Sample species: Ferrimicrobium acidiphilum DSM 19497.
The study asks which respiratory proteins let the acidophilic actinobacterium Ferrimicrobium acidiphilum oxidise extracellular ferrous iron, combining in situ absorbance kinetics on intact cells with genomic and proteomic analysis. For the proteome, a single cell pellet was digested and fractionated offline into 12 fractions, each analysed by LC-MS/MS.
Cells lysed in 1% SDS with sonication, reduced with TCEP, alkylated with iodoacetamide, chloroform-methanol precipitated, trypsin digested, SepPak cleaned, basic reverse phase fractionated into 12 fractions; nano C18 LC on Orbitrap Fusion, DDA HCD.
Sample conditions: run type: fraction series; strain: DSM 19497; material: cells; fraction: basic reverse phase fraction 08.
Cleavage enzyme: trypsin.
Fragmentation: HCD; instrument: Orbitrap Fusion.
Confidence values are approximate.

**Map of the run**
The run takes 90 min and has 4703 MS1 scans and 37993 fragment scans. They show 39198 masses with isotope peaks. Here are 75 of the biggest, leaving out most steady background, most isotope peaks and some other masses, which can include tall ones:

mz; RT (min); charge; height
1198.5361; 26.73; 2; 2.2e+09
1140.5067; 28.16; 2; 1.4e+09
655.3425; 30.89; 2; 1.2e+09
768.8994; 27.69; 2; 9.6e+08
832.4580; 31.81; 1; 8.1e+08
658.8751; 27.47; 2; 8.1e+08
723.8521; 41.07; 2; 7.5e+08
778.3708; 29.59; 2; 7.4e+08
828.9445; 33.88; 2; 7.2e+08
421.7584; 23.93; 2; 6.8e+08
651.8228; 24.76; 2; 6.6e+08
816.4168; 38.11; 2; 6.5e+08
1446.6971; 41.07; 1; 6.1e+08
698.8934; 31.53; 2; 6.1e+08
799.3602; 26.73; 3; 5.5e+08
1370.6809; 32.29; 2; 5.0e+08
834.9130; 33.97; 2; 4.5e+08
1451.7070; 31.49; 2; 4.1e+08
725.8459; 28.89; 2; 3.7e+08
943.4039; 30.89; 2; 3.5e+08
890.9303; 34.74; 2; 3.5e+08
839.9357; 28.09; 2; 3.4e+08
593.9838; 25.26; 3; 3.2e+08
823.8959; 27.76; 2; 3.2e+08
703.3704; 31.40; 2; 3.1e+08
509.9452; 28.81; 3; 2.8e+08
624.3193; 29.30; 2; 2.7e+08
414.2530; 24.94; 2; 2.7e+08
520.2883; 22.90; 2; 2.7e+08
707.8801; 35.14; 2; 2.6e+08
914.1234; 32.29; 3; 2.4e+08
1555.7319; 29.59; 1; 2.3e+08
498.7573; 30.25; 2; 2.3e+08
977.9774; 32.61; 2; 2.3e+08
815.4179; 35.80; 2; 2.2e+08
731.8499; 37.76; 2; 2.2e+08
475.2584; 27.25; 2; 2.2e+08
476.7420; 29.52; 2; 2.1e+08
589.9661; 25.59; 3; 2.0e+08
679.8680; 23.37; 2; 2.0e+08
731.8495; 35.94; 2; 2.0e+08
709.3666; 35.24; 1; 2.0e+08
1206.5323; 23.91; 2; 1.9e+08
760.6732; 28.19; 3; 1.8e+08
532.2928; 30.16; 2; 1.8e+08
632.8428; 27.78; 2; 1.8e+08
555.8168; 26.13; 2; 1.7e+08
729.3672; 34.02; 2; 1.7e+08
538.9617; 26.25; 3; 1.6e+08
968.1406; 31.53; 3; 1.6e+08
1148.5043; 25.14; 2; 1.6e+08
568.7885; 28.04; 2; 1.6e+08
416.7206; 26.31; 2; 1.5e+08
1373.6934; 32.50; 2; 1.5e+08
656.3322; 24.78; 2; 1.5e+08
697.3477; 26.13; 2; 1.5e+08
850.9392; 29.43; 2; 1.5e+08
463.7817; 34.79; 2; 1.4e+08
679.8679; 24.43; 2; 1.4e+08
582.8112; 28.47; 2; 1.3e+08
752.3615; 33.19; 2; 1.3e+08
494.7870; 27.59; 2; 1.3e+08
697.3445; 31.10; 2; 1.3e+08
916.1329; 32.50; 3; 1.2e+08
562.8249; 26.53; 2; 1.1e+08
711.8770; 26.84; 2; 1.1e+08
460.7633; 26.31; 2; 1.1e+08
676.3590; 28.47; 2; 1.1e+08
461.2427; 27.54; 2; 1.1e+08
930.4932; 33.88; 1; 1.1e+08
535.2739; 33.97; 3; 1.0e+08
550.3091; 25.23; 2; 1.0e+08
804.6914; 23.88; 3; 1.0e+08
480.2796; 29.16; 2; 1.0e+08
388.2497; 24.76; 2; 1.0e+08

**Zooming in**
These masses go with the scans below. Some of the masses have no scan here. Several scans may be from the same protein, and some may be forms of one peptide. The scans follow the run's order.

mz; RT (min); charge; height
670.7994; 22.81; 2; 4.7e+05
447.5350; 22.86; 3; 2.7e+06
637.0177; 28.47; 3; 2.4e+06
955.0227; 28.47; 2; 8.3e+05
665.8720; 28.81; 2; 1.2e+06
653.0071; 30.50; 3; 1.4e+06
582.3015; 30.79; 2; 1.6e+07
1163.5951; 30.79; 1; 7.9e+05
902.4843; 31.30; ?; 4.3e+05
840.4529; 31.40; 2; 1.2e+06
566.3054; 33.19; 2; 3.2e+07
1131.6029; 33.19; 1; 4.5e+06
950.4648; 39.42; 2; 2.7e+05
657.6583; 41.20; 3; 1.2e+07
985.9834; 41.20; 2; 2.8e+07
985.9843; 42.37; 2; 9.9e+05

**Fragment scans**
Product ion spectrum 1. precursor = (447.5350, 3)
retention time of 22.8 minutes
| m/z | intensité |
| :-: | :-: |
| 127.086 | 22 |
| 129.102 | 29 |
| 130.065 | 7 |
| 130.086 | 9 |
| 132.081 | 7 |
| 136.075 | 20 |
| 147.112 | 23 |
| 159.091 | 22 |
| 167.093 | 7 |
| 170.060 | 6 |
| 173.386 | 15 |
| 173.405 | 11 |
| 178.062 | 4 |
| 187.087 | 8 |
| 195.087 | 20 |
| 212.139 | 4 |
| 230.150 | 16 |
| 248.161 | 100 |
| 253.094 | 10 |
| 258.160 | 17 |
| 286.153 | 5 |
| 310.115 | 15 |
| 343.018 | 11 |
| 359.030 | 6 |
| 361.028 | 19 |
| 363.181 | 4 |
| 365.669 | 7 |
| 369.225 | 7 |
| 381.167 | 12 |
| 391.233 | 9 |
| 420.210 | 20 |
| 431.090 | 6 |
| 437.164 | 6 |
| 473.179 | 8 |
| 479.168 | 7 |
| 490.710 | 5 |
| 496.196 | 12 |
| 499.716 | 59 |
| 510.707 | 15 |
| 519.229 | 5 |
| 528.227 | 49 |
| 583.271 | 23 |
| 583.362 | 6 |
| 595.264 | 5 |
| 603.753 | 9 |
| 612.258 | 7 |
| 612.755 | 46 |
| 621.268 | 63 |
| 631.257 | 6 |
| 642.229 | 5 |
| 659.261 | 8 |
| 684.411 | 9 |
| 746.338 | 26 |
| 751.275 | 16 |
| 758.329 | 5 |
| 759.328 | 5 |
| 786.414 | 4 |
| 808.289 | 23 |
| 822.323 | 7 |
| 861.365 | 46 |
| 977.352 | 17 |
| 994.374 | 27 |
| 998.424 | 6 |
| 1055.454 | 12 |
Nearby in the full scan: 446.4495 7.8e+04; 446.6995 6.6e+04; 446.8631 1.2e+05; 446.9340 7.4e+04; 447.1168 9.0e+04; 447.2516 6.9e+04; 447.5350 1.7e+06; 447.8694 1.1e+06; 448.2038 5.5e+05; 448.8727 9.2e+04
Ranked matches:
#1 VWGHDYYGDTK (near certain, 99%)
From: Sensory transduction protein RegX3 (regX32, A0A0D8FTM8)
Annotation: y_1-18 129.102; y_1-17 130.086; Y immonium 136.075; y_1 147.112; W immonium 159.091; internal GH-28 167.093; internal GH 195.087; y_2-18 230.150; y_2 248.161; internal HD 253.094; a_2 258.160; b_2 286.153; internal GHD 310.115; internal WGH 381.167; y_4 420.210; internal YGDT 437.164; internal GHDY 473.179; y_8-18(2+) 490.710; internal WGHD 496.196; y_8(2+) 499.716; y_9(2+) 528.227; y_5 583.271; b_5 595.264; y_10-18(2+) 612.258; y_10-17(2+) 612.755; y_10(2+) 621.268; y_6 746.338; b_6 758.329; y_7 861.365; y_8 998.424; y_9 1055.454

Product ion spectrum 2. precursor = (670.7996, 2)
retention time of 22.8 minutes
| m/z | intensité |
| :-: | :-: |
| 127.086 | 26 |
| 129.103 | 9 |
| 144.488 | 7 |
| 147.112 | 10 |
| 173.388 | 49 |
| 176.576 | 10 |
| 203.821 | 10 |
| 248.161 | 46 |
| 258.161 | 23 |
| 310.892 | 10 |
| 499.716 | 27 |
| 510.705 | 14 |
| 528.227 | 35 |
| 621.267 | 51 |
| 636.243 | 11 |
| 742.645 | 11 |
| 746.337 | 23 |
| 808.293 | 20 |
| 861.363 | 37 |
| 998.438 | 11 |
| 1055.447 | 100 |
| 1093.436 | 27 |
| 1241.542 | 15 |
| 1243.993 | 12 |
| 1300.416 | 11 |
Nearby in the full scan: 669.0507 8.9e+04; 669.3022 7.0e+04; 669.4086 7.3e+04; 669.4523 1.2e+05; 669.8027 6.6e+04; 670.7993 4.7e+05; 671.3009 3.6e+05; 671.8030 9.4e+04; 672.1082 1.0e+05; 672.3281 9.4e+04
Same neutral mass as scan 1, in a different charge state and at about the same time. The peaks in common include scan 1's y_2, y_6, y_7, y_8, y_8(2+), y_9, y_9(2+) and y_10(2+).
Ranked matches:
#1 VWGHDYYGDTK (near certain, 99%)
From: Sensory transduction protein RegX3 (regX32, A0A0D8FTM8)
Annotation: y_1-18 129.103; y_1 147.112; y_2 248.161; a_2 258.161; y_8(2+) 499.716; y_9(2+) 528.227; y_10(2+) 621.267; y_6 746.337; y_7 861.363; y_8 998.438; y_9 1055.447; b_9 1093.436; y_10 1241.542

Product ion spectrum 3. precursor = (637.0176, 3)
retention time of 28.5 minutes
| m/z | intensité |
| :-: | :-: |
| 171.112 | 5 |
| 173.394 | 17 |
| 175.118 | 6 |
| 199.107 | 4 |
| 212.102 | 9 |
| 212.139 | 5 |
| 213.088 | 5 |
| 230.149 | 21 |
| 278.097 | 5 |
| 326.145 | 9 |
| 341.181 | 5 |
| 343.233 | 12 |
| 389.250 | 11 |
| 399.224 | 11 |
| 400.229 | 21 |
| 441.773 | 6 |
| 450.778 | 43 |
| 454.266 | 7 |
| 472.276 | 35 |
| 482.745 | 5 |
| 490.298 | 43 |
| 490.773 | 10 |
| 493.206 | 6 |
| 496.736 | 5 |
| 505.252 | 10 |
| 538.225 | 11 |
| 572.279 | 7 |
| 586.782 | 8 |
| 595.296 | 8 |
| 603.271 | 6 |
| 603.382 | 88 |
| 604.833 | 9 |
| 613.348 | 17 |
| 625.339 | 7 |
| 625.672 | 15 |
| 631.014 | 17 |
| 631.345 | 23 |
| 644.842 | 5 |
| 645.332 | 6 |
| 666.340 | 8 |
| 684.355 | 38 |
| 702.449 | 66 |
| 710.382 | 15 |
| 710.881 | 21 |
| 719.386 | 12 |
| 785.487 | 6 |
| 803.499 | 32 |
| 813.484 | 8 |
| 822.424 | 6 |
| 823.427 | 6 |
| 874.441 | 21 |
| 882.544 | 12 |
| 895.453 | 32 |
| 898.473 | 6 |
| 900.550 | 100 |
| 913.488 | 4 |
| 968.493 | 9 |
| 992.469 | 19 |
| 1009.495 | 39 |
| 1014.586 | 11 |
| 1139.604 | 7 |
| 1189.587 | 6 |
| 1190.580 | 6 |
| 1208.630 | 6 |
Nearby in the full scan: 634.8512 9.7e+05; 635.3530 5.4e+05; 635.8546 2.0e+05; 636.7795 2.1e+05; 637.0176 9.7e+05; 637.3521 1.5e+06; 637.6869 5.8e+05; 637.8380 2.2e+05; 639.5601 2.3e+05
Ranked matches:
#1 TKIEPDPNNPTVLTTIR (near certain, 99%)
From: Sensory transduction protein RegX3 (regX32, A0A0D8FTM8)
Annotation: internal PT-28 171.112; y_1 175.118; internal PT 199.107; internal PN 212.102; b_2-18 212.139; internal PD 213.088; b_2 230.149; internal PNN 326.145; b_3 343.233; y_3 389.250; y_8-18(2+) 441.773; y_8(2+) 450.778; b_4-18 454.266; b_4 472.276; y_4 490.298; b_9-17(2+) 496.736; b_9(2+) 505.252; internal PDPNN 538.225; b_11-18(2+) 595.296; y_5 603.382; y_11-17(2+) 604.833; y_11(2+) 613.348; parent-18(3+) 631.014; parent-17(3+) 631.345; b_6-18 666.340; b_6 684.355; y_6 702.449; b_13(2+) 710.382; y_13-17(2+) 710.881; y_13(2+) 719.386; y_7-18 785.487; y_7 803.499; y_8-18 882.544; b_8 895.453; y_8 900.550; b_9-17 992.469; b_9 1009.495; y_9 1014.586; b_11-18 1189.587; b_11-18 iso1 1190.580

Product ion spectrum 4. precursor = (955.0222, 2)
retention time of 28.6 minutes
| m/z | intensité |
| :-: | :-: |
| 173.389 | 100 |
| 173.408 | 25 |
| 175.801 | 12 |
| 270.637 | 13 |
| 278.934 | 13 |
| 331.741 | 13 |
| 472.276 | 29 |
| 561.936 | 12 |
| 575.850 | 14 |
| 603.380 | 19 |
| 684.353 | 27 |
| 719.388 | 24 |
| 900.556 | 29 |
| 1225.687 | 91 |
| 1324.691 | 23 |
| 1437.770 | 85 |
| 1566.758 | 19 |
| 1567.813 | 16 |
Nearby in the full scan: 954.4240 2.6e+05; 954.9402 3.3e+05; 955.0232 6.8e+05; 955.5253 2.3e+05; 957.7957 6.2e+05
The same neutral mass as scan 3, at another charge and at about the same time. The peaks in common include scan 3's b_4, b_6, y_5, y_8 and y_13(2+).
Ranked matches:
#1 TKIEPDPNNPTVLTTIR (very likely, 90%)
From: Sensory transduction protein RegX3 (regX32, A0A0D8FTM8)
Annotation: b_4 472.276; y_5 603.380; b_6 684.353; y_13(2+) 719.388; y_8 900.556; y_11 1225.687; y_13 1437.770

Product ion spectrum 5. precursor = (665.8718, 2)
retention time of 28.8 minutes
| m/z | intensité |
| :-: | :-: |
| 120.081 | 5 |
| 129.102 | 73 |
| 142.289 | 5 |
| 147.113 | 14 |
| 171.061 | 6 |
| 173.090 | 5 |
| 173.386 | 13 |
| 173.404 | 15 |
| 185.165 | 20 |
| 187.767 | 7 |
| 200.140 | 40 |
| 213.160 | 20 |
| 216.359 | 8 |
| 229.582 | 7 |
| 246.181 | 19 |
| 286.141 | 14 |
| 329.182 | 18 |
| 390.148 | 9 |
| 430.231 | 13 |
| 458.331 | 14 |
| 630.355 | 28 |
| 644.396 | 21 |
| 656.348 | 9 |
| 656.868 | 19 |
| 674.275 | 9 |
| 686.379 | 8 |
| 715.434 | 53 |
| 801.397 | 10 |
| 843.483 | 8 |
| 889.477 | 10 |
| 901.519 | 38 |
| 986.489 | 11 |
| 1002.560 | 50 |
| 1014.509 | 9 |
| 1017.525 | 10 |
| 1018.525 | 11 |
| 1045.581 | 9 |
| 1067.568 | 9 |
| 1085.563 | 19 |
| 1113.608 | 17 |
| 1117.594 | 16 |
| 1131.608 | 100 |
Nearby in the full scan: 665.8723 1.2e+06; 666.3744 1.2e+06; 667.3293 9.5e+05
Ranked matches:
#1 AKETWAADLVVK (near certain, 99%)
From: Alanine dehydrogenase 1 (ald, A0A0D8FYF4)
Annotation: y_1-18 129.102; y_1 147.113; internal LV-28 185.165; b_2 200.140; internal LV 213.160; y_2 246.181; b_3 329.182; b_4 430.231; y_4 458.331; y_11(2+) 630.355; y_6 644.396; parent-18(2+) 656.868; y_7 715.434; y_8 901.519; b_9 986.489; y_9 1002.560; b_10 1085.563; y_10-18 1113.608; y_10 1131.608

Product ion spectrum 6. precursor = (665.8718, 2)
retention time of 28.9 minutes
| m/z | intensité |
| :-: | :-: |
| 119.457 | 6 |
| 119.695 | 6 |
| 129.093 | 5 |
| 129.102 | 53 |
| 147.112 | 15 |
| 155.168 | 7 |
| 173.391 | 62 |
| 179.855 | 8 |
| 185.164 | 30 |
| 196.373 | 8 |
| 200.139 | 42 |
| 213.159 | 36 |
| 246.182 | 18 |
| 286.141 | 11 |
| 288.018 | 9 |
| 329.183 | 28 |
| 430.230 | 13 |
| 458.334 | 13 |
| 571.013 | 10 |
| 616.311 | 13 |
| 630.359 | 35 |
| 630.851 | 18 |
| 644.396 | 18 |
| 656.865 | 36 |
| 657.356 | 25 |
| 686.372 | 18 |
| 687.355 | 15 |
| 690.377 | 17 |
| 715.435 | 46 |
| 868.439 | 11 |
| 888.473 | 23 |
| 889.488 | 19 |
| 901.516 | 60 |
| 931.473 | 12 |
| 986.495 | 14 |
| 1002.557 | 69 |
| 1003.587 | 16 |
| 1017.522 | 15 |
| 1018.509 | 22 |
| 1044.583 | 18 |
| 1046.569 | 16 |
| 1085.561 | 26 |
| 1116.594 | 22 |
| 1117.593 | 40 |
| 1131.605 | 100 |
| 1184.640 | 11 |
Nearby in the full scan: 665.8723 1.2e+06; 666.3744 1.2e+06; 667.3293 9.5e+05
Same precursor as scan 5 and at about the same time. Shared peaks include that scan's y_2, y_4, y_6, y_7, y_8, y_9, y_10 and y_11(2+).
Ranked matches:
#1 AKETWAADLVVK (near certain, 99%)
From: Alanine dehydrogenase 1 (ald, A0A0D8FYF4)
Annotation: y_1-18 129.102; y_1 147.112; internal LV-28 185.164; b_2 200.139; internal LV 213.159; y_2 246.182; b_3 329.183; b_4 430.230; y_4 458.334; b_5 616.311; y_11(2+) 630.359; y_6 644.396; parent-18(2+) 656.865; parent-17(2+) 657.356; y_7 715.435; y_8 901.516; b_9 986.495; y_9 1002.557; b_10 1085.561; y_10 1131.605; b_11 1184.640

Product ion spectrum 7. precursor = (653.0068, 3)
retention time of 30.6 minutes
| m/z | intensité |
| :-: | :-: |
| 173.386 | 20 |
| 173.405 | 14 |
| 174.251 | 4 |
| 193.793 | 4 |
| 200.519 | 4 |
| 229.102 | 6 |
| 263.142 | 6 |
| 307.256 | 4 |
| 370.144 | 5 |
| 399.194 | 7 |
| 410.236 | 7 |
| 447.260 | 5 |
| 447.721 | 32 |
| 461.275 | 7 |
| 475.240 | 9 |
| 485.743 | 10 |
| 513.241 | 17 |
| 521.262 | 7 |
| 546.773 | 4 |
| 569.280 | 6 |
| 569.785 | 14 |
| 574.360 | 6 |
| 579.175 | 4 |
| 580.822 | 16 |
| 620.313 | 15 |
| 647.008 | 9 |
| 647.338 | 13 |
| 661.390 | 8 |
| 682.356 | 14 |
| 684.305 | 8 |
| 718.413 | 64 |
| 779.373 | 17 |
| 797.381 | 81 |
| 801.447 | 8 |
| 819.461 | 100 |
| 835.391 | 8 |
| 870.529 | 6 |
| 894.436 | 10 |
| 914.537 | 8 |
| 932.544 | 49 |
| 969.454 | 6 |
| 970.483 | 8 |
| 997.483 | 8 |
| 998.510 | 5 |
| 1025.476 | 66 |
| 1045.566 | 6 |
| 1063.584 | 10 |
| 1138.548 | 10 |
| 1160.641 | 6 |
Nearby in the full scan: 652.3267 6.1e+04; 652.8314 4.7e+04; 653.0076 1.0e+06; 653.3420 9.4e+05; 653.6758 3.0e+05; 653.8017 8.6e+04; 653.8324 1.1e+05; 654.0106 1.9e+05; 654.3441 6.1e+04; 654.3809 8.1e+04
Ranked matches:
#1 LARDPEDPMLTGSLNISK (near certain, 99%)
From: Alanine dehydrogenase 1 (ald, A0A0D8FYF4)
Annotation: internal PM 229.102; b_7(2+) 399.194; y_8(2+) 410.236; b_8(2+) 447.721; y_4 461.275; b_9(2+) 513.241; b_10(2+) 569.785; y_5 574.360; y_11(2+) 580.822; b_11(2+) 620.313; parent-18(3+) 647.008; parent-17(3+) 647.338; y_6 661.390; b_6 682.356; y_7 718.413; b_7-18 779.373; b_7 797.381; y_8-18 801.447; y_8 819.461; b_8 894.436; y_9-18 914.537; y_9 932.544; a_9 997.483; b_9 1025.476; y_10-18 1045.566; y_10 1063.584; y_11 1160.641

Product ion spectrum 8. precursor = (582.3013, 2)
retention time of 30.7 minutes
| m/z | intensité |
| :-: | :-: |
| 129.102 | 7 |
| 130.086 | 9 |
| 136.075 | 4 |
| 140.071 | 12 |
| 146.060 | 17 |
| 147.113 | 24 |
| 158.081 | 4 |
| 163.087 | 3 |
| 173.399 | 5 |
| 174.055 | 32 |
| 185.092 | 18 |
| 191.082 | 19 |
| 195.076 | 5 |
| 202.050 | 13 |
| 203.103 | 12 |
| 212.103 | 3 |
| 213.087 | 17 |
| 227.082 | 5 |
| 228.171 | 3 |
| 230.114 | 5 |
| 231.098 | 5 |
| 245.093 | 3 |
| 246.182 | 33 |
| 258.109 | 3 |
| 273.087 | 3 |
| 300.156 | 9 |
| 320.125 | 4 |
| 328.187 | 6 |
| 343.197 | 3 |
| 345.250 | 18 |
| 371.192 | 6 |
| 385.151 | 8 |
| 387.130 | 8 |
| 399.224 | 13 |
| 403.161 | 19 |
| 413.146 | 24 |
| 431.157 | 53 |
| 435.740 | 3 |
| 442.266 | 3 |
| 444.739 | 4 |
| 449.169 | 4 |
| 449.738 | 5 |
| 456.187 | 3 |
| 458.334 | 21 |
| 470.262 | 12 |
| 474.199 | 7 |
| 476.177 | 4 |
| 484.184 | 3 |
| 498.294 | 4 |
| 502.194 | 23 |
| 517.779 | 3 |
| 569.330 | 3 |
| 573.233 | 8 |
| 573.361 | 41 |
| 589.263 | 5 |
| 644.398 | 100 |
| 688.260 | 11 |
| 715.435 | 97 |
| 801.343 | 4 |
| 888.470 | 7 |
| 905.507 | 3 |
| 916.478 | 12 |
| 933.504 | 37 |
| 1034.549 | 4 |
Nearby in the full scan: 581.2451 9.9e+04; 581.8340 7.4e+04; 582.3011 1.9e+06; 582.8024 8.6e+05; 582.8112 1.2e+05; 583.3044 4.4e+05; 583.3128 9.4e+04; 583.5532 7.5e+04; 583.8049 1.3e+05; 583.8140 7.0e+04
Compared with scan 5, this peptide measures about 167.14 Da lighter. The peaks in common include that scan's y_1, y_2, y_4, y_6 and y_7.
Ranked matches:
#1 ETW(+31.99)AADLVVK (very likely, 90%)
From: Alanine dehydrogenase 1 (ald, A0A0D8FYF4)
Annotation: y_1-18 129.102; y_1-17 130.086; y_1 147.113; a_2 203.103; b_2-18 213.087; y_2-18 228.171; b_2 231.098; y_2 246.182; internal AAD 258.109; internal ADL 300.156; internal TW(+31.99) 320.125; internal DLV 328.187; y_3 345.250; internal AADL 371.192; internal ADLV 399.224; b_3-18 431.157; b_3 449.169; y_4 458.334; internal W(+31.99)AAD 476.177; b_4-18 502.194; y_9(2+) 517.779; b_5-18 573.233; y_5 573.361; y_6 644.398; b_6-18 688.260; y_7 715.435; b_7-18 801.343; y_8-17 916.478; y_8 933.504; y_9 1034.549

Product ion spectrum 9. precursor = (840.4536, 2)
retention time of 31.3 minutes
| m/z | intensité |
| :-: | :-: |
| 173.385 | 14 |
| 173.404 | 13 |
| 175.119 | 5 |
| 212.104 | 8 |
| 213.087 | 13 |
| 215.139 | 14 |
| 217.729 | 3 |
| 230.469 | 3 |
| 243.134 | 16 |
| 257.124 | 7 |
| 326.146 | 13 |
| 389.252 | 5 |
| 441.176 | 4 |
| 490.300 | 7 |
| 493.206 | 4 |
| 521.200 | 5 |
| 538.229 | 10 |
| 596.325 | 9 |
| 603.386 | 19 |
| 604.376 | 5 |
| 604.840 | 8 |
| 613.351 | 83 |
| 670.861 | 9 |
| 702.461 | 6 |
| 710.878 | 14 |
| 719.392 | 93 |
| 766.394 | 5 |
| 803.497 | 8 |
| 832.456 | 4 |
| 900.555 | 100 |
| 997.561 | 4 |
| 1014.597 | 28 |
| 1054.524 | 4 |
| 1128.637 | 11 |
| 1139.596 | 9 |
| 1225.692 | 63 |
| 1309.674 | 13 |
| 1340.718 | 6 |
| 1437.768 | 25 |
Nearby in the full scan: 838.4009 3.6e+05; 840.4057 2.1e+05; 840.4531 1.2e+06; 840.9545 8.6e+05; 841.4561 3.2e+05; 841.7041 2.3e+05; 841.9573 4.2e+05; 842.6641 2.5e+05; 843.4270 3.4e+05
Against scan 4, the neutral mass is about 229.14 Da lighter. Shared peaks include that scan's y_5, y_8, y_11, y_13 and y_13(2+). Moved by the same mass: that scan's b_4 to 243.134 (b_2 here).
Ranked matches:
#1 IEPDPNNPTVLTTIR (near certain, 99%)
From: Sensory transduction protein RegX3 (regX32, A0A0D8FTM8)
Annotation: y_1 175.119; internal PN 212.104; internal PD 213.087; a_2 215.139; b_2 243.134; internal PNN 326.146; y_3 389.252; internal DPNN 441.176; y_4 490.300; internal PDPNN 538.229; y_5 603.386; y_11-17(2+) 604.840; y_11(2+) 613.351; y_12(2+) 670.861; y_6 702.461; y_13-17(2+) 710.878; y_13(2+) 719.392; y_7 803.497; y_8 900.555; y_9-17 997.561; y_9 1014.597; y_10 1128.637; y_11 1225.692; y_12 1340.718; y_13 1437.768

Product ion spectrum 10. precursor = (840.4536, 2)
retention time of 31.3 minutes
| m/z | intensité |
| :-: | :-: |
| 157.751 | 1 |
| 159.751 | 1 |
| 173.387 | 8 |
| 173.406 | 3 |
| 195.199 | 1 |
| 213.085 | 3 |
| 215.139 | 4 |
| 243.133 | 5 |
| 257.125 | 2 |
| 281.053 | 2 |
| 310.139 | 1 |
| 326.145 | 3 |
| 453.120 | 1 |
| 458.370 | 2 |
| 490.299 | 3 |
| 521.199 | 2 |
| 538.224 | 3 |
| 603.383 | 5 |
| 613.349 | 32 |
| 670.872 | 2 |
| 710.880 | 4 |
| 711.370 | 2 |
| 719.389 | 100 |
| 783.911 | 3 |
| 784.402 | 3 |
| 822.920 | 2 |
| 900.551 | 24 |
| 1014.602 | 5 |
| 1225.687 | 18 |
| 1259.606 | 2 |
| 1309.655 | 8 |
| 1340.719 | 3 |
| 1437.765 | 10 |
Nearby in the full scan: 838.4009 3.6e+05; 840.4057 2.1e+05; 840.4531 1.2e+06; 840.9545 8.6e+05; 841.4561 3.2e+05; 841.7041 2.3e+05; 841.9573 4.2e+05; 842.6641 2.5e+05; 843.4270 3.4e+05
The same precursor as scan 9 and at about the same time. Shared peaks include that scan's y_5, y_8, y_9, y_11, y_11(2+), y_12, y_13 and y_13(2+).
Ranked matches:
#1 IEPDPNNPTVLTTIR (near certain, 99%)
From: Sensory transduction protein RegX3 (regX32, A0A0D8FTM8)
Annotation: internal PD 213.085; a_2 215.139; b_2 243.133; internal PDP 310.139; internal PNN 326.145; y_4 490.299; internal PDPNN 538.224; y_5 603.383; y_11(2+) 613.349; y_13-17(2+) 710.880; y_13(2+) 719.389; y_14(2+) 783.911; y_8 900.551; y_9 1014.602; y_11 1225.687; y_12 1340.719; y_13 1437.765

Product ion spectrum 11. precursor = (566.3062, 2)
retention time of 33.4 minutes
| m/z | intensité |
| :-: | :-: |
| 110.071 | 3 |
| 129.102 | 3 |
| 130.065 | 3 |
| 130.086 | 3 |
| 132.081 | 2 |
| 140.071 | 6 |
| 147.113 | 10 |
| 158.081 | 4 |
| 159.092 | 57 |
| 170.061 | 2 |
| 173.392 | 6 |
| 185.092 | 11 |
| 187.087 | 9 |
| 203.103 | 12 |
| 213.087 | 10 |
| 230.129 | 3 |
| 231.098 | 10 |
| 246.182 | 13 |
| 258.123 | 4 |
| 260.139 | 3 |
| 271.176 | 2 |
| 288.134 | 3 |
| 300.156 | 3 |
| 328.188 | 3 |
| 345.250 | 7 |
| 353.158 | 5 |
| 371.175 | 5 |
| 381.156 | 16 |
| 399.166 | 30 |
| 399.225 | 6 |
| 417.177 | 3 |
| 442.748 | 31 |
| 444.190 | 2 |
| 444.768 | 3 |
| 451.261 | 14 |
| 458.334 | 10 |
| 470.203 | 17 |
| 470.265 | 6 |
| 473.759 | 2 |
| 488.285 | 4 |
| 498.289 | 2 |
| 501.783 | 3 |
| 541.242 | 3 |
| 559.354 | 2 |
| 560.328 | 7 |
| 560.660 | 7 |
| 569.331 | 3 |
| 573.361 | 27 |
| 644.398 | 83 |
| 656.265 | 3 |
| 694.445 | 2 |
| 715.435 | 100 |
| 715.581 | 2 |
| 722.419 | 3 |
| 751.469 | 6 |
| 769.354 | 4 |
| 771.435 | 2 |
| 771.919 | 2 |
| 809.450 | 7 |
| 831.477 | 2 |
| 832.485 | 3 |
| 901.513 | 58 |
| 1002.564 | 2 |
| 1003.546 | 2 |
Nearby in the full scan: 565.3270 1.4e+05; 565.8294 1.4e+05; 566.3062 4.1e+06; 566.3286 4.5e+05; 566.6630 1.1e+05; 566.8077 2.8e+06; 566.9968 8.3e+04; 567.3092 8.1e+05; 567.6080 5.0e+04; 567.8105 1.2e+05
Against scan 8, the neutral mass is about 31.99 Da lighter. Recurring here: that scan's b_2, y_1, y_2, y_3, y_4, y_5, y_6 and y_7. Moved by the same mass, divided by the ion's charge: that scan's b_3 to 417.177, y_8 to 901.513, y_9 to 1002.564, y_9(2+) to 501.783.
Ranked matches:
#1 ETWAADLVVK (near certain, 99%)
From: Alanine dehydrogenase 1 (ald, A0A0D8FYF4)
Annotation: y_1-18 129.102; y_1-17 130.086; y_1 147.113; W immonium 159.092; a_2 203.103; b_2-18 213.087; internal WA-28 230.129; b_2 231.098; y_2 246.182; internal WA 258.123; internal TW-28 260.139; internal TW 288.134; internal ADL 300.156; internal DLV 328.188; y_3 345.250; b_3-18 399.166; internal ADLV 399.225; b_3 417.177; y_8-17(2+) 442.748; internal WAAD 444.190; y_8(2+) 451.261; y_4 458.334; b_4-18 470.203; y_9(2+) 501.783; b_5-18 541.242; y_5 573.361; y_6 644.398; b_6-18 656.265; y_7 715.435; b_7-18 769.354; y_8 901.513; y_9 1002.564

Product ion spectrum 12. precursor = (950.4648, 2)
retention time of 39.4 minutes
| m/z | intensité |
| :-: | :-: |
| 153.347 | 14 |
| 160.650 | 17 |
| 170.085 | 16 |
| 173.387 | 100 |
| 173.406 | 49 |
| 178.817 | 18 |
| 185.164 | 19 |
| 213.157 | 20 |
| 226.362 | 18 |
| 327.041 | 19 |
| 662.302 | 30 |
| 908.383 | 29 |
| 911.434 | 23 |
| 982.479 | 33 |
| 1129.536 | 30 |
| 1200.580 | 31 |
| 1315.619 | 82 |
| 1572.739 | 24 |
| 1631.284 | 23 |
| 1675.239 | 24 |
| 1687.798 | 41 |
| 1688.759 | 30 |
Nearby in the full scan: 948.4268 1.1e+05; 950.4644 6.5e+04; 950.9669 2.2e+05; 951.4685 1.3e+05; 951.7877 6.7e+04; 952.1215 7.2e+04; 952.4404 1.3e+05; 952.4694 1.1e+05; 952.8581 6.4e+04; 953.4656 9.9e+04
Ranked matches:
#1 LVDSGIDAFAYETLEEK (very likely, 90%)
From: Alanine dehydrogenase 1 (ald, A0A0D8FYF4)
Annotation: a_2 185.164; b_2 213.157; y_7 911.434; y_8 982.479; y_9 1129.536; y_10 1200.580; y_11 1315.619; y_14 1572.739; y_15 1687.798

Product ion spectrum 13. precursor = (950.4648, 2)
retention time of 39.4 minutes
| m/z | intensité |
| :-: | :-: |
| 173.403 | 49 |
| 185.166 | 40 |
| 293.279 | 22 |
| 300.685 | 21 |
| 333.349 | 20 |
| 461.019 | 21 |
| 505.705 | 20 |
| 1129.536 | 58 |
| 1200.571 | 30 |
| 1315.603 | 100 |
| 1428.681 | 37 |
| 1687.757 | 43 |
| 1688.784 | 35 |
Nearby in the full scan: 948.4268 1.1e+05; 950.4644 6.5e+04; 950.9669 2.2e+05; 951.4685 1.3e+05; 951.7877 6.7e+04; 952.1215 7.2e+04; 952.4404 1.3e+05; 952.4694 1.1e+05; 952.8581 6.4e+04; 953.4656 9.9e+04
The same precursor as scan 12 and at about the same time. Recurring here: scan 12's y_9, y_10 and y_11.
Ranked matches:
#1 LVDSGIDAFAYETLEEK (very likely, 90%)
From: Alanine dehydrogenase 1 (ald, A0A0D8FYF4)
Annotation: a_2 185.166; y_9 1129.536; y_10 1200.571; y_11 1315.603; y_12 1428.681; y_15 1687.757

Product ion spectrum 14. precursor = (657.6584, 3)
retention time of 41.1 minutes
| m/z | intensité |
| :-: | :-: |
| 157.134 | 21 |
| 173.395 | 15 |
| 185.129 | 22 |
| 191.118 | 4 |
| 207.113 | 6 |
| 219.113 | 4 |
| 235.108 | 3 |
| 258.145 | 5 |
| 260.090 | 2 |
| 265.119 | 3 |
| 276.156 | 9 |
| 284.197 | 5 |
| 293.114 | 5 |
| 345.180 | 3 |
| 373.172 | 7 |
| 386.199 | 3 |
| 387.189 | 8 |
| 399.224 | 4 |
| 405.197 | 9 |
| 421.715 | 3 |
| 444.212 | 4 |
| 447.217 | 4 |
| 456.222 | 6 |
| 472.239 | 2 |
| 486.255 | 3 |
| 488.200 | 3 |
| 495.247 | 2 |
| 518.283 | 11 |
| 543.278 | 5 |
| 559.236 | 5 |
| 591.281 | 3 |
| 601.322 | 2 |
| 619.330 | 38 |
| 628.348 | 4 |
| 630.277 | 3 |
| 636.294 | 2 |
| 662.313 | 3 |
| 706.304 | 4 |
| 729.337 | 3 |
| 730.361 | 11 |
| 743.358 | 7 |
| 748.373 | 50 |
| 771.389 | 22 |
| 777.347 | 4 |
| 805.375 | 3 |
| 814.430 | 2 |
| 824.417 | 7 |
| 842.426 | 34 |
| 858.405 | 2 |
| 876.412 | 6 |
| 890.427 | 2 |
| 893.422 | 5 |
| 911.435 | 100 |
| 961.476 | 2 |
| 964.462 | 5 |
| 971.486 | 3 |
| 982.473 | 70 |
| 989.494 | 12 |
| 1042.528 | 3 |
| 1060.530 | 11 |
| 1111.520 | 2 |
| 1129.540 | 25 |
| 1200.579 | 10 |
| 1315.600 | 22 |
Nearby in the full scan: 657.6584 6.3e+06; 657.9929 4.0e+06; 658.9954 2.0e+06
Against scan 12, this peptide measures about 71.04 Da heavier. Shared peaks include scan 12's y_7, y_8, y_9, y_10 and y_11. Shifted by that mass: scan 12's b_2 to 284.197 (b_3 here).
Ranked matches:
#1 ALVDSGIDAFAYETLEEK (near certain, 99%)
From: Alanine dehydrogenase 1 (ald, A0A0D8FYF4)
Annotation: a_2 157.134; b_2 185.129; internal AF-28 191.118; internal AY-28 207.113; internal AF 219.113; internal AY 235.108; y_2-18 258.145; internal DSG 260.090; internal YE-28 265.119; y_2 276.156; b_3 284.197; internal YE 293.114; internal DSGI 373.172; y_3-18 387.189; b_4 399.224; y_3 405.197; y_7-18(2+) 447.217; y_7(2+) 456.222; b_5 486.255; y_4 518.283; b_6 543.278; y_5-18 601.322; y_5 619.330; y_6-18 730.361; y_13(2+) 743.358; y_6 748.373; b_8 771.389; a_9 814.430; b_9-18 824.417; b_9 842.426; y_7-18 893.422; y_7 911.435; y_8-18 964.462; b_10-18 971.486; y_8 982.473; b_10 989.494; b_11-18 1042.528; b_11 1060.530; y_9 1129.540; y_10 1200.579; y_11 1315.600

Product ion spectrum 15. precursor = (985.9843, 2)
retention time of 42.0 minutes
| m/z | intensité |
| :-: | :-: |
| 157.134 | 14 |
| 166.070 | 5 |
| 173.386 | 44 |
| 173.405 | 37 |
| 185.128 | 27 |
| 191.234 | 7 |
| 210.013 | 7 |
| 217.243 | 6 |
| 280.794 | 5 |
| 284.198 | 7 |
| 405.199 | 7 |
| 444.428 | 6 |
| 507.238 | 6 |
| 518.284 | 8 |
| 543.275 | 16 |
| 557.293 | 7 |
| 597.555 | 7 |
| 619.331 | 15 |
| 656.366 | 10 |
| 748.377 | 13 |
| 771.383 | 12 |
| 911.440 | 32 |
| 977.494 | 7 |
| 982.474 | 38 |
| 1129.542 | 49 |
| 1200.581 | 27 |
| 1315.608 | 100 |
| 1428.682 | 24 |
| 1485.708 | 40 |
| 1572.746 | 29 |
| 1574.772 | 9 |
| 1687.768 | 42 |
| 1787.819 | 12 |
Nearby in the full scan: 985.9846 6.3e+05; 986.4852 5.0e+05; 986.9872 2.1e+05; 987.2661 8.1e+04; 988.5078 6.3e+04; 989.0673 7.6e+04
The same neutral mass as scan 14, in a different charge state. Shared peaks include scan 14's y_4, y_5, y_6, y_7, y_8, y_9, y_10 and y_11.
Ranked matches:
#1 ALVDSGIDAFAYETLEEK (near certain, 99%)
From: Alanine dehydrogenase 1 (ald, A0A0D8FYF4)
Annotation: a_2 157.134; b_2 185.128; b_3 284.198; y_3 405.199; y_4 518.284; b_6 543.275; y_5 619.331; b_7 656.366; y_6 748.377; b_8 771.383; y_7 911.440; y_8 982.474; y_9 1129.542; y_10 1200.581; y_11 1315.608; y_12 1428.682; y_13 1485.708; y_14 1572.746; y_15 1687.768

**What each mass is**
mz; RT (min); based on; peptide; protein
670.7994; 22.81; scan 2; VWGHDYYGDTK; regX32
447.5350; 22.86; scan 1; VWGHDYYGDTK; regX32
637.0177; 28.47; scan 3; TKIEPDPNNPTVLTTIR; regX32
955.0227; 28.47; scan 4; TKIEPDPNNPTVLTTIR; regX32
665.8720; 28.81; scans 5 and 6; AKETWAADLVVK; ald
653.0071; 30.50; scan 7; LARDPEDPMLTGSLNISK; ald
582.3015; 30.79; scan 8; ETW(+31.99)AADLVVK; ald
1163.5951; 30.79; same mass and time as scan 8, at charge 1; ETW(+31.99)AADLVVK; ald
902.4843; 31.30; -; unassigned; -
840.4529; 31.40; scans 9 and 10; IEPDPNNPTVLTTIR; regX32
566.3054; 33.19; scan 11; ETWAADLVVK; ald
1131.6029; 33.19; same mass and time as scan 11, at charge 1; ETWAADLVVK; ald
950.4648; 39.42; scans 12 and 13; LVDSGIDAFAYETLEEK; ald
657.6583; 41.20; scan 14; ALVDSGIDAFAYETLEEK; ald
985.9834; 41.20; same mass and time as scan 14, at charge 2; ALVDSGIDAFAYETLEEK; ald
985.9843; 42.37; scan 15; ALVDSGIDAFAYETLEEK; ald

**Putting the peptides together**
- Scans 1, 2, 3, 4, 9 and 10: 3 peptides of Sensory transduction protein RegX3 (regX32, A0A0D8FTM8). These scans cover residues 188-198 and 209-225 of its 236 residues.
- Scans 5, 6, 7, 8, 11, 12, 13, 14 and 15: 5 peptides of Alanine dehydrogenase 1 (ald, A0A0D8FYF4). These scans cover residues 63-74, 107-124 and 320-337 of its 351 residues.